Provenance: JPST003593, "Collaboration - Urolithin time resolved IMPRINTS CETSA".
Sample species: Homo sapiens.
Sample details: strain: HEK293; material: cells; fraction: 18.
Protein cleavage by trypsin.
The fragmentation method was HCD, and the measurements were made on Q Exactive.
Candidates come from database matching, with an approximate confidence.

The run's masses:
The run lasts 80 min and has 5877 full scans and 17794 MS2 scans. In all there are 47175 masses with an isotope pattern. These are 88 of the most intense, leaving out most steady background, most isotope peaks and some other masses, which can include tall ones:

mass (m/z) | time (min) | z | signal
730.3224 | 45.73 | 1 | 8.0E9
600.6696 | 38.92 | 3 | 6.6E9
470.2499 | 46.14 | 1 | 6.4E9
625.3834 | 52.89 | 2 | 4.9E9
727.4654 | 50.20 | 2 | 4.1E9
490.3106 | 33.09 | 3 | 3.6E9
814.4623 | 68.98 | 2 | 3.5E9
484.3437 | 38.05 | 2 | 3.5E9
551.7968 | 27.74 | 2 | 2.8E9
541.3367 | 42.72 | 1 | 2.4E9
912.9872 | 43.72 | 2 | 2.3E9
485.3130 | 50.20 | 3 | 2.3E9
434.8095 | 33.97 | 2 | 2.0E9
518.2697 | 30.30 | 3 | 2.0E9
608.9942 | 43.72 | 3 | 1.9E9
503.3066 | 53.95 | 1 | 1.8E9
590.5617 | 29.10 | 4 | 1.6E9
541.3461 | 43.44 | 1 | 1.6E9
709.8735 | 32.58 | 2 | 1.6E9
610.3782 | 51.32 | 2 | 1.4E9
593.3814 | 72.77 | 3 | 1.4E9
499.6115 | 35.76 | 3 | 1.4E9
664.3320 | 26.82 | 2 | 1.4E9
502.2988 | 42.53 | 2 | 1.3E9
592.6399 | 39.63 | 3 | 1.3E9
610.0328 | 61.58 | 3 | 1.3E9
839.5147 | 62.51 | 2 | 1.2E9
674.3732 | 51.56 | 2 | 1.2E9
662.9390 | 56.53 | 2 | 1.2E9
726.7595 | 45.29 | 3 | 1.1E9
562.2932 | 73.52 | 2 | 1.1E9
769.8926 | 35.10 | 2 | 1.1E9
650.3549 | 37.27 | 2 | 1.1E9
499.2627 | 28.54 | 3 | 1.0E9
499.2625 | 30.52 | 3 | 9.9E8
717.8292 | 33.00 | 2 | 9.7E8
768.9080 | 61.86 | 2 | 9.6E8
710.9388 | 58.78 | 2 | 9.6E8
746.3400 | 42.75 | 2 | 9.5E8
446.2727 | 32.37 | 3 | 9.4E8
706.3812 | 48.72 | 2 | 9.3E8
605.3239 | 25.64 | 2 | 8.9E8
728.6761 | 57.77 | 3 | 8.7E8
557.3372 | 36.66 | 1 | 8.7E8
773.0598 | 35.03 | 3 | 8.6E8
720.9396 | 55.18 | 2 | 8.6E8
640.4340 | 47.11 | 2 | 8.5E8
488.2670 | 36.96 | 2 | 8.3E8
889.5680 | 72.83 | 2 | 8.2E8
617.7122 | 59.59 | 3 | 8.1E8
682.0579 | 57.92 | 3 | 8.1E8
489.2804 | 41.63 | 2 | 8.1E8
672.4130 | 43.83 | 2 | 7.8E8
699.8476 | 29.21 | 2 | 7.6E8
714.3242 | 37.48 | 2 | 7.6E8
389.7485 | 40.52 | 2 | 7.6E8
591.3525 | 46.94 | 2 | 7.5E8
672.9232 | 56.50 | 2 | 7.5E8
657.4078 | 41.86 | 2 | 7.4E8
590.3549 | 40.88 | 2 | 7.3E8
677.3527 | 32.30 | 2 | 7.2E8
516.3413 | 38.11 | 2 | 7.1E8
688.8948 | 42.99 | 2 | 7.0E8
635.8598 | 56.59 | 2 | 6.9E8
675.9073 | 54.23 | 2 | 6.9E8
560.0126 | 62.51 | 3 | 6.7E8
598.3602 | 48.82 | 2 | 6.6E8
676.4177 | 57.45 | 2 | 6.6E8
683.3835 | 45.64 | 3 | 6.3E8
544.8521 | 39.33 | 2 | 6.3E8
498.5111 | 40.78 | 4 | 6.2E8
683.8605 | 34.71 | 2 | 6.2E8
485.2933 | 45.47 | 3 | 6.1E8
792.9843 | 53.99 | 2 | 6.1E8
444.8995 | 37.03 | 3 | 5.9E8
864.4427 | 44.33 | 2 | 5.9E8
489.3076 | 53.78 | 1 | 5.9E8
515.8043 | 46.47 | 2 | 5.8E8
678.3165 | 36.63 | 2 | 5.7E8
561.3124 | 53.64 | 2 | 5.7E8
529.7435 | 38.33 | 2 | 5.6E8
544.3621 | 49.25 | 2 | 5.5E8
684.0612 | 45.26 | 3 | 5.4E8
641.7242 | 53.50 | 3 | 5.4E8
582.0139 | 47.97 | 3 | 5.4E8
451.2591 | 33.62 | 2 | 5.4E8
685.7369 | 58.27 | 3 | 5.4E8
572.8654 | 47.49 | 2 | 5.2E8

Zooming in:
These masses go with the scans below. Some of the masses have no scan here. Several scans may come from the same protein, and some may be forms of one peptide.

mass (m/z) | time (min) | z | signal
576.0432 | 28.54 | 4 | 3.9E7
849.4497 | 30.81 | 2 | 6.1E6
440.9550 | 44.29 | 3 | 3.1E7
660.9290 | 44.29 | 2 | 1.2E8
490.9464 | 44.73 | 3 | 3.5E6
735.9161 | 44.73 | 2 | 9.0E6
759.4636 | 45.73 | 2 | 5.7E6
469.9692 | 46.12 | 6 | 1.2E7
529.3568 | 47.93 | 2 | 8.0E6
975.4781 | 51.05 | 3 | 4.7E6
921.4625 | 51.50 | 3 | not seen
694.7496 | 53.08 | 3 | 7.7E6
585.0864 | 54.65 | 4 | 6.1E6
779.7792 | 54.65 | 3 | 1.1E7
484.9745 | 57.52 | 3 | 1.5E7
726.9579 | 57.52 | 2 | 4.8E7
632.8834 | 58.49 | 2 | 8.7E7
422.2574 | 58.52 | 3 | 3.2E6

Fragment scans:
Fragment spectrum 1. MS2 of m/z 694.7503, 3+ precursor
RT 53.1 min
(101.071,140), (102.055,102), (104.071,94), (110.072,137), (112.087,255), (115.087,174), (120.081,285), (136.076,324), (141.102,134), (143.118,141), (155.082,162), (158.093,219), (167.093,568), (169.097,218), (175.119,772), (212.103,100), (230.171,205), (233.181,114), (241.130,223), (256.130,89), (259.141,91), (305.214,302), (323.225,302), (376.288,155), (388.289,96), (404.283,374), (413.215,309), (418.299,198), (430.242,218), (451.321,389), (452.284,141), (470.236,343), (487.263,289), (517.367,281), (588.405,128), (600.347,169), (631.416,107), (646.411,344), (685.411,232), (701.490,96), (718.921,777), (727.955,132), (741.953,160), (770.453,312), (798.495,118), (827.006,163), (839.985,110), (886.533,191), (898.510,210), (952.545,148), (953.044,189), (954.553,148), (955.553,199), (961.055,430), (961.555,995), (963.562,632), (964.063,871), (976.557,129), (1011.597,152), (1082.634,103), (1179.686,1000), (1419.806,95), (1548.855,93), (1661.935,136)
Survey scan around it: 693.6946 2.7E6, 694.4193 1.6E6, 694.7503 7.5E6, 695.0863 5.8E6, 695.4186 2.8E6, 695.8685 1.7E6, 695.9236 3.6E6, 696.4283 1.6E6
Annotated peaks: 1179.686 is y12, 718.921 is y14^2+, 175.119 is y1, 404.283 is b1, 646.411 is b3, 470.236 is y5-NH3, 770.453 is y8, 413.215 is y4-NH3, 305.214 is tag ion, 487.263 is y5, 517.367 is b2, 112.087 is imm. R-NH3, 685.411 is b10^2+, 158.093 is y1-NH3, 430.242 is y4, 169.097 is internal PA, 898.510 is y9, 886.533 is b5-NH3, 600.347 is y6, 827.006 is b13^2+, 155.082 is internal GP, 741.953 is b11^2+, 376.288 is a1, 1011.597 is y10, 452.284 is b5^2+, 101.071 is imm. Q, 1661.935 is y16-NH3, 141.102 is internal PA-CO, 798.495 is b12^2+, 839.985 is y16^2+, 1082.634 is y11, 102.055 is imm. E, 212.103 is internal GPG, 1419.806 is y14-NH3, 1548.855 is y15-NH3, 259.141 is y2-NH3, 256.130 is internal PGT
Shortlist:
- [+304.2071]-VLETRPALQGLLGPGTR	near certain, 99%
Source protein: Peroxisomal ATPase PEX6 (PEX6, Q13608)

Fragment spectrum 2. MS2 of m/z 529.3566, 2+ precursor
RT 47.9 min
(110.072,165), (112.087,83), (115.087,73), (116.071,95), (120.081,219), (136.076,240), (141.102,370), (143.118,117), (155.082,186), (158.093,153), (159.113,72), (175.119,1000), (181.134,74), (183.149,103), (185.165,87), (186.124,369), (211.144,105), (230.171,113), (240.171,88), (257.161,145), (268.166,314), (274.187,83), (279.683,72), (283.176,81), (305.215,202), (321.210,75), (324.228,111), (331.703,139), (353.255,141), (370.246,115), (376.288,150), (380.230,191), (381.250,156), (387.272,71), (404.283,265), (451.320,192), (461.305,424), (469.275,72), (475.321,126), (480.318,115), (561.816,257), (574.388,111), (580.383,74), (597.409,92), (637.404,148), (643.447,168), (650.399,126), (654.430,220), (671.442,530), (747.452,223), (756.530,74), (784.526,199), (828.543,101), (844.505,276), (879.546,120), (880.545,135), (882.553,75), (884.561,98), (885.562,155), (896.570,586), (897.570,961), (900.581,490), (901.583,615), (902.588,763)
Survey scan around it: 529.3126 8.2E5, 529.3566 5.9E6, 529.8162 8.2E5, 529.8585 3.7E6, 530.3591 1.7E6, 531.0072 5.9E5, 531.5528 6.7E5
Annotated peaks: 175.119 is y1, 671.442 is b4, 461.305 is b2, 268.166 is internal GPL, 404.283 is b1, 654.430 is y6, 305.215 is tag ion, 784.526 is b5, 643.447 is a4, 381.250 is internal GPLL, 158.093 is y1-NH3, 376.288 is a1, 637.404 is y6-NH3, 257.161 is y2-NH3, 370.246 is y3-NH3, 324.228 is internal PLL, 597.409 is y5, 112.087 is imm. R-NH3, 274.187 is y2, 580.383 is y5-NH3, 756.530 is a5, 387.272 is y3
Shortlist:
- [+304.2071]-VGPLLVR	very likely, 95%
Source protein: Peroxisomal ATPase PEX6 (PEX6, Q13608)

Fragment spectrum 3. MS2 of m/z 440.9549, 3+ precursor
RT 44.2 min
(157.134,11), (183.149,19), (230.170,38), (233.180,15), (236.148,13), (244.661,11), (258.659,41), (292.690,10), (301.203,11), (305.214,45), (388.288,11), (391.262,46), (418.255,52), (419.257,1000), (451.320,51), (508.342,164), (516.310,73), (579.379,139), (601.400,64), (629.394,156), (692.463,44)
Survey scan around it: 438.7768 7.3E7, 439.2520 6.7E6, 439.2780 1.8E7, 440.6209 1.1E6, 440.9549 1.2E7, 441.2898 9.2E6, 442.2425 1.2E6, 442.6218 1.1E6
Annotated peaks: 419.257 is b1, 508.342 is y2, 629.394 is b3, 579.379 is y3, 516.310 is b2, 601.400 is a3, 451.320 is y1, 391.262 is a1, 305.214 is tag ion, 692.463 is y4
Shortlist:
- [+304.2071]-NPLIAGK[+304.2071]	near certain, 99%
Source protein: Small nuclear ribonucleoprotein Sm D2 (SNRPD2, P62316)

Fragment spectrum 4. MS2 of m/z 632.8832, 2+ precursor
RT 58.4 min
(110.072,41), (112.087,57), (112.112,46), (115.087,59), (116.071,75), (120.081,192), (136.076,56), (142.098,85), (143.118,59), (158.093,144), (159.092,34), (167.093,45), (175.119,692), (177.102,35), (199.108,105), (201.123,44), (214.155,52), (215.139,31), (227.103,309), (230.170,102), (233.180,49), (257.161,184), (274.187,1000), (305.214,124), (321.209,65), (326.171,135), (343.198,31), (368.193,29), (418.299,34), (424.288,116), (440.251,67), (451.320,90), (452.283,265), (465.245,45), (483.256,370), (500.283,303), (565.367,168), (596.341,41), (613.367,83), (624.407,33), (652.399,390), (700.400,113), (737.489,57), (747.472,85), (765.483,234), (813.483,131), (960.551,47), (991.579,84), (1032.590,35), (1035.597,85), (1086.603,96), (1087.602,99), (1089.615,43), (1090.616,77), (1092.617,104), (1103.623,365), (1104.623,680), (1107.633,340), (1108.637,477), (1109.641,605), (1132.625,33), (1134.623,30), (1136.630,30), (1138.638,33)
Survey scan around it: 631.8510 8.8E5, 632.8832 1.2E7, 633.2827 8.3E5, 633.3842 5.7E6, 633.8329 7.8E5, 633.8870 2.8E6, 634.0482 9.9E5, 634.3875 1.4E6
Annotated peaks: 274.187 is y2, 175.119 is y1, 652.399 is b3, 483.256 is y4-NH3, 227.103 is internal PE, 500.283 is y4, 452.283 is b1, 765.483 is b4, 120.081 is imm. F, 257.161 is y2-NH3, 565.367 is b2, 158.093 is y1-NH3, 326.171 is internal PEV, 813.483 is y7, 305.214 is tag ion, 424.288 is a1, 700.400 is y6, 199.108 is internal PE-CO, 747.472 is b4-H2O, 991.579 is b6, 613.367 is y5, 737.489 is a4, 112.087 is imm. R-NH3, 201.123 is internal LS, 596.341 is y5-NH3, 624.407 is a3
Shortlist:
- [+304.2071]-FLSLPEVR	near certain, 99%
Source protein: Probable serine carboxypeptidase CPVL (CPVL, Q9H3G5)

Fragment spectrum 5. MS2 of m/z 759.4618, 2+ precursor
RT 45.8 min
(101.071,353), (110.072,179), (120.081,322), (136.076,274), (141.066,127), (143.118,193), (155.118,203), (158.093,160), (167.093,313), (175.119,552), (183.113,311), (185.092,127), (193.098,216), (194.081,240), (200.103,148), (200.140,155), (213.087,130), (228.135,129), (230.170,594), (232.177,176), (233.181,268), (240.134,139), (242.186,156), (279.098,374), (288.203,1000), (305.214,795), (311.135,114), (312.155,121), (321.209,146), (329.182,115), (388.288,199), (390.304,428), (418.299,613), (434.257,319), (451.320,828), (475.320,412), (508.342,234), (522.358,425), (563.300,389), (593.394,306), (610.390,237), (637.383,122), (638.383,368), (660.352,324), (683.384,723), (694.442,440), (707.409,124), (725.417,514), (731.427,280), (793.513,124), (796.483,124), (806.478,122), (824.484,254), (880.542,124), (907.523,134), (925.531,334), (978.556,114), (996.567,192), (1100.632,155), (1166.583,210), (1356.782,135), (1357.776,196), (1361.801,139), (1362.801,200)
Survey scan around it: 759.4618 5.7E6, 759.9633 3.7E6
Annotated peaks: 451.320 is y1, 305.214 is tag ion, 418.299 is b1, 725.417 is b4, 694.442 is y4, 390.304 is a1, 522.358 is y2, 475.320 is b2, 638.383 is b3, 925.531 is b6, 593.394 is y3, 136.076 is imm. Y, 824.484 is b5, 610.390 is a3, 996.567 is b7, 1100.632 is y8, 907.523 is b6-H2O, 793.513 is y5, 707.409 is b4-H2O, 880.542 is y6, 806.478 is b5-H2O, 978.556 is b7-H2O
Shortlist:
- [+304.2071]-LGYSVTAAK[+304.2071]	near certain, 99%
Source protein: Sideroflexin-3 (SFXN3, Q9BWM7)

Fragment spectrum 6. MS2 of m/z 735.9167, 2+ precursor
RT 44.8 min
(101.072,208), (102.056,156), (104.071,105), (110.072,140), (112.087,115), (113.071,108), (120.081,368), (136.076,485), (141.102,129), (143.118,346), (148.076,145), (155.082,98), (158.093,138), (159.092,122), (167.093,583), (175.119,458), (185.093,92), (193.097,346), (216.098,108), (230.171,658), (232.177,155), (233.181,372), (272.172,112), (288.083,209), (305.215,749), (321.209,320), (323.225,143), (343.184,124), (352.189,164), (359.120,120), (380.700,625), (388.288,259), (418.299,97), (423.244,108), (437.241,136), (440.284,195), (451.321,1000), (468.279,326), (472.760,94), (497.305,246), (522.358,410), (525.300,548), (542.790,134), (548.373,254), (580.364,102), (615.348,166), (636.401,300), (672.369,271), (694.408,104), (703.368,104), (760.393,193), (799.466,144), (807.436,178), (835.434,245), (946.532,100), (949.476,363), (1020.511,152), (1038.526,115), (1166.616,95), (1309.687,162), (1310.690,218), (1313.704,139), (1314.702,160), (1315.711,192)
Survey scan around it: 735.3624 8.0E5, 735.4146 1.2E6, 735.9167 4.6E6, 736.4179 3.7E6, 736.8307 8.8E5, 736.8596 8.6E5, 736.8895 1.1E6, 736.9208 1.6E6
Annotated peaks: 451.321 is y1, 305.215 is tag ion, 136.076 is imm. Y, 120.081 is imm. F, 468.279 is b1, 636.401 is y3, 672.369 is b3, 835.434 is b4, 101.072 is imm. Q, 440.284 is a1, 807.436 is a4, 615.348 is b2, 1020.511 is b6, 799.466 is y4
Shortlist:
- [+304.2071]-YFGYGQK[+304.2071]	very likely, 95%
Source protein: Vitamin D 25-hydroxylase (CYP2R1, Q6VVX0)

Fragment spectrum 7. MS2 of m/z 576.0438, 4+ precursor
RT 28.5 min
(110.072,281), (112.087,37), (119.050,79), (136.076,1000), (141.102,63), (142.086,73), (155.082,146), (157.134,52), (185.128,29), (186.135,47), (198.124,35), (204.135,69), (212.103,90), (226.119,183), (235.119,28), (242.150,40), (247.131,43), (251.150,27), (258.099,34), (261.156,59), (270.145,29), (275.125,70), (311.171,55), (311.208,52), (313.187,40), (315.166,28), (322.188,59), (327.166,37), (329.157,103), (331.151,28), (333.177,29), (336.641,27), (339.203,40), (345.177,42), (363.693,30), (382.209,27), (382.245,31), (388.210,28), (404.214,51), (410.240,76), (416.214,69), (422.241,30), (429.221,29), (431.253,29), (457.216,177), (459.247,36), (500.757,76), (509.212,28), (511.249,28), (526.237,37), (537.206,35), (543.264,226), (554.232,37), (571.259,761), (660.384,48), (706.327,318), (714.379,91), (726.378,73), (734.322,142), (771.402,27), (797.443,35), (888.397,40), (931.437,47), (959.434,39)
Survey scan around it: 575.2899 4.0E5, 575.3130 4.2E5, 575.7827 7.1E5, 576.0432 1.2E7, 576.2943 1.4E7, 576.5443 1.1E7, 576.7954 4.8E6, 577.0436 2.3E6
Annotated peaks: none
Shortlist: unassigned

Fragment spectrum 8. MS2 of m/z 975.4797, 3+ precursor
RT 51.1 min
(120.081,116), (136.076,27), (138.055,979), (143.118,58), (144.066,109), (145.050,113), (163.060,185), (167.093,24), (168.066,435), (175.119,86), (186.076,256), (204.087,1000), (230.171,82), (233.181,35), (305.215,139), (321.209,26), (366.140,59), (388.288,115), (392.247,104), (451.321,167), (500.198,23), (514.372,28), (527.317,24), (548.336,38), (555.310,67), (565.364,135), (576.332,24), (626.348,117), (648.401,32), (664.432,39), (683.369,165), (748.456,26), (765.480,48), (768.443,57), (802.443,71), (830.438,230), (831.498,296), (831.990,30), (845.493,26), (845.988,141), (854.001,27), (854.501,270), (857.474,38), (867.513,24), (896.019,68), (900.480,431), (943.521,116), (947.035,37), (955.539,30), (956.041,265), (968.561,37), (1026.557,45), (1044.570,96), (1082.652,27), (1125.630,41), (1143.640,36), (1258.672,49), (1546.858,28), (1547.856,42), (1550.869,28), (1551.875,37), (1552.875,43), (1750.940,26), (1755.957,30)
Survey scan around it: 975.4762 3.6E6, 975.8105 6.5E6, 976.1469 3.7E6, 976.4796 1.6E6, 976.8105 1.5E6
Annotated peaks: 204.087 is HexNAc, 138.055 is HexNAc fragment, 168.066 is HexNAc-2H2O, 854.501 is Y0^2+, 956.041 is Y1^2+, 186.076 is HexNAc-H2O, 830.438 is b5, 451.321 is y1, 683.369 is b4, 305.215 is tag ion, 565.364 is y2, 626.348 is b3, 120.081 is imm. F, 943.521 is b6, 144.066 is HexNAc fragment, 392.247 is b1, 1044.570 is b7, 802.443 is a5, 555.310 is b2, 366.140 is HexHexNAc, 765.480 is y4, 1026.557 is b7-H2O, 1125.630 is b8-H2O, 664.432 is y3, 548.336 is y2-NH3, 1143.640 is b8, 136.076 is imm. Y, 1082.652 is y7, 748.456 is y4-NH3, 527.317 is a2
Shortlist:
- [+304.2071]-SYAGFLTVN[+1216.4229]K[+304.2071]	very likely, 90%
Source protein: Probable serine carboxypeptidase CPVL (CPVL, Q9H3G5)

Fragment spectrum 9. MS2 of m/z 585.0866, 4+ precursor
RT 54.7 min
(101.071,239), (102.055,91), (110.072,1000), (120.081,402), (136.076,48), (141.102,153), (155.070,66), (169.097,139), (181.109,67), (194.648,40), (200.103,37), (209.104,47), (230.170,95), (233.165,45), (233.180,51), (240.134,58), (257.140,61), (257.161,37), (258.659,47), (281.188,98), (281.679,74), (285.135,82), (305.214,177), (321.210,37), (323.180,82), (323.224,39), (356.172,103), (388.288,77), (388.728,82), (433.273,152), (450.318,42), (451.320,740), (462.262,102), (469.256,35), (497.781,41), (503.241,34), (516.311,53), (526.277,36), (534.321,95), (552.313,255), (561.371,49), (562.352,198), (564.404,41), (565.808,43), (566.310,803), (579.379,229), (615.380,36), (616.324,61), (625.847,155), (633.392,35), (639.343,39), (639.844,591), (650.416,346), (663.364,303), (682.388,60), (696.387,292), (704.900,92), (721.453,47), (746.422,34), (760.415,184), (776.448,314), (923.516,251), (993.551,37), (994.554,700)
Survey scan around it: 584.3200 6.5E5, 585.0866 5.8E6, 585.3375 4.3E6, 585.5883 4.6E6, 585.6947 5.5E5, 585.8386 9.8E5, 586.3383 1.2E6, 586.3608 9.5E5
Annotated peaks: 110.072 is imm. H, 566.310 is b7^2+, 451.320 is y1, 994.554 is b6, 639.844 is b8^2+, 120.081 is imm. F, 650.416 is y3, 776.448 is b4, 663.364 is b3, 696.387 is b9^2+, 923.516 is b5, 101.071 is imm. Q, 579.379 is y2, 562.352 is y2-NH3, 760.415 is b10^2+, 305.214 is tag ion, 141.102 is internal PA-CO, 433.273 is b1, 169.097 is internal PA, 356.172 is internal FAH, 534.321 is b2, 102.055 is imm. E, 285.135 is internal HF, 281.679 is y2-NH3^2+, 181.109 is internal AH-CO, 257.140 is internal HF-CO, 240.134 is internal PAA, 516.311 is b2-H2O, 561.371 is y2-H2O, 209.104 is internal AH, 721.453 is y4, 200.103 is internal AQ, 526.277 is internal HFIQ, 633.392 is y3-NH3, 469.256 is internal LFAH, 503.241 is internal FAHF
Shortlist:
- [+304.2071]-QTELFAHFIQPAAQK[+304.2071]	near certain, 99%
Source protein: SWI/SNF-related matrix-associated actin-dependent regulator of chromatin subfamily A member 5 (SMARCA5, O60264)

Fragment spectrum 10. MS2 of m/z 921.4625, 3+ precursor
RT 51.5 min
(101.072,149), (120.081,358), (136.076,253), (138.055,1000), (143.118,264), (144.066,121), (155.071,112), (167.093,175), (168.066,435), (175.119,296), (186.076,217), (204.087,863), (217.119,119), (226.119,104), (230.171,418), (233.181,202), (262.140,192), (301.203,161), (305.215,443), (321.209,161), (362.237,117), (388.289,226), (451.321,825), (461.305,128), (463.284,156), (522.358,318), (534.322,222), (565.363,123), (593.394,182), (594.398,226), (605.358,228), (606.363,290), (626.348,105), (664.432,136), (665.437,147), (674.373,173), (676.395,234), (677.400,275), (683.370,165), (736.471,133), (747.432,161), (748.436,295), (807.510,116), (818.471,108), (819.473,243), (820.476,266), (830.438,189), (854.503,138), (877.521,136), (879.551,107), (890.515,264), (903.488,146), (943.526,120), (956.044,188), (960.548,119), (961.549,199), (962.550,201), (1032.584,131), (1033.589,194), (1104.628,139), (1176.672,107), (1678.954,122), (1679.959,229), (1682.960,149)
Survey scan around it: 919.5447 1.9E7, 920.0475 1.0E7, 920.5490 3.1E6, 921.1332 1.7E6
Annotated peaks: 138.055 is HexNAc fragment, 204.087 is HexNAc, 451.321 is y1, 305.215 is tag ion, 168.066 is HexNAc-2H2O, 120.081 is imm. F, 136.076 is imm. Y, 186.076 is HexNAc-H2O, 830.438 is b5, 956.044 is Y1^2+, 683.370 is b4, 854.503 is Y0^2+, 664.432 is y3, 565.363 is y2, 144.066 is HexNAc fragment, 943.526 is b6, 626.348 is b3
Shortlist:
- [+304.2071]-SYAGFLTVN[+1054.3700]K[+304.2071]	very likely, 90%
Source protein: Probable serine carboxypeptidase CPVL (CPVL, Q9H3G5)

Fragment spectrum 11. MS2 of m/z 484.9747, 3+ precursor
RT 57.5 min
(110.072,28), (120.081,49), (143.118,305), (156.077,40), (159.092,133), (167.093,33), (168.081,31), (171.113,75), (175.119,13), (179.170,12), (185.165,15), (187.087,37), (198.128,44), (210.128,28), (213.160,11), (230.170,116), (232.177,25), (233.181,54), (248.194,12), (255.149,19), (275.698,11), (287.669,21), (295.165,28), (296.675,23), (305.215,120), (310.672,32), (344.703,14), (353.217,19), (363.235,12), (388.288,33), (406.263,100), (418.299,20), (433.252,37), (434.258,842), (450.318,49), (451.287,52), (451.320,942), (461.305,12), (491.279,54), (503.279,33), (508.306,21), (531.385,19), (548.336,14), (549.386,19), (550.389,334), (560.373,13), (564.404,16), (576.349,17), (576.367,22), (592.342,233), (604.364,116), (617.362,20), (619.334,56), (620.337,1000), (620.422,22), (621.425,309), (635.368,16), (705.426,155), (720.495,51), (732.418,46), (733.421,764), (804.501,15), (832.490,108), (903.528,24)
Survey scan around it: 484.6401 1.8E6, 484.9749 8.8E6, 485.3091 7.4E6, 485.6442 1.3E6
Annotated peaks: 620.337 is b2, 451.320 is y1, 434.258 is b1, 733.421 is b3, 550.389 is y2, 621.425 is y3, 143.118 is internal VA-CO, 592.342 is a2, 705.426 is a3, 159.092 is imm. W, 305.215 is tag ion, 832.490 is b4, 406.263 is a1, 171.113 is internal VA, 720.495 is y4, 903.528 is b5, 185.165 is internal LV-CO, 213.160 is internal LV, 275.698 is y2^2+
Shortlist:
- [+304.2071]-EWLVAVK[+304.2071]	near certain, 99%
Source protein: Procollagen galactosyltransferase 1 (COLGALT1, Q8NBJ5)

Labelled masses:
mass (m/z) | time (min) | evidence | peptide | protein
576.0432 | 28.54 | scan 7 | unknown | -
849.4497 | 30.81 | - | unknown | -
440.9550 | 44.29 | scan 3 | [+304.2071]-NPLIAGK[+304.2071] | SNRPD2
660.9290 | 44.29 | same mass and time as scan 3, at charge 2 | [+304.2071]-NPLIAGK[+304.2071] | SNRPD2
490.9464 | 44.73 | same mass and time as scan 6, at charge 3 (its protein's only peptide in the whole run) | [+304.2071]-YFGYGQK[+304.2071] | CYP2R1 (rests on one peptide)
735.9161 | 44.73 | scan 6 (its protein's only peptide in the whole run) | [+304.2071]-YFGYGQK[+304.2071] | CYP2R1 (rests on one peptide)
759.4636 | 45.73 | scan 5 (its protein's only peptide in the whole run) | [+304.2071]-LGYSVTAAK[+304.2071] | SFXN3 (rests on one peptide)
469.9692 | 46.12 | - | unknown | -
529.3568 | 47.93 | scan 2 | [+304.2071]-VGPLLVR | PEX6
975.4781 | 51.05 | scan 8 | [+304.2071]-SYAGFLTVN[+1216.4229]K[+304.2071] | CPVL
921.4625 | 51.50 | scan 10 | [+304.2071]-SYAGFLTVN[+1054.3700]K[+304.2071] | CPVL
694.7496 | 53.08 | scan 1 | [+304.2071]-VLETRPALQGLLGPGTR | PEX6
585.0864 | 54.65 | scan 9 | [+304.2071]-QTELFAHFIQPAAQK[+304.2071] | SMARCA5
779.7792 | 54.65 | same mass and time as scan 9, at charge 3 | [+304.2071]-QTELFAHFIQPAAQK[+304.2071] | SMARCA5
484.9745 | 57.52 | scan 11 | [+304.2071]-EWLVAVK[+304.2071] | COLGALT1
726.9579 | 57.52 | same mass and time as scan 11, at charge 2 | [+304.2071]-EWLVAVK[+304.2071] | COLGALT1
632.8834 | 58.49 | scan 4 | [+304.2071]-FLSLPEVR | CPVL
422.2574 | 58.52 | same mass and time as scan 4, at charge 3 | [+304.2071]-FLSLPEVR | CPVL

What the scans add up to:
- Scans 1 and 2: 2 peptides of Peroxisomal ATPase PEX6 (PEX6, Q13608). These scans cover residues 120-126 and 138-154 of its 980 residues.
- Scans 4, 8 and 10: 2 peptides of Probable serine carboxypeptidase CPVL (CPVL, Q9H3G5). These scans cover residues 73-82 and 332-339 of its 476 residues.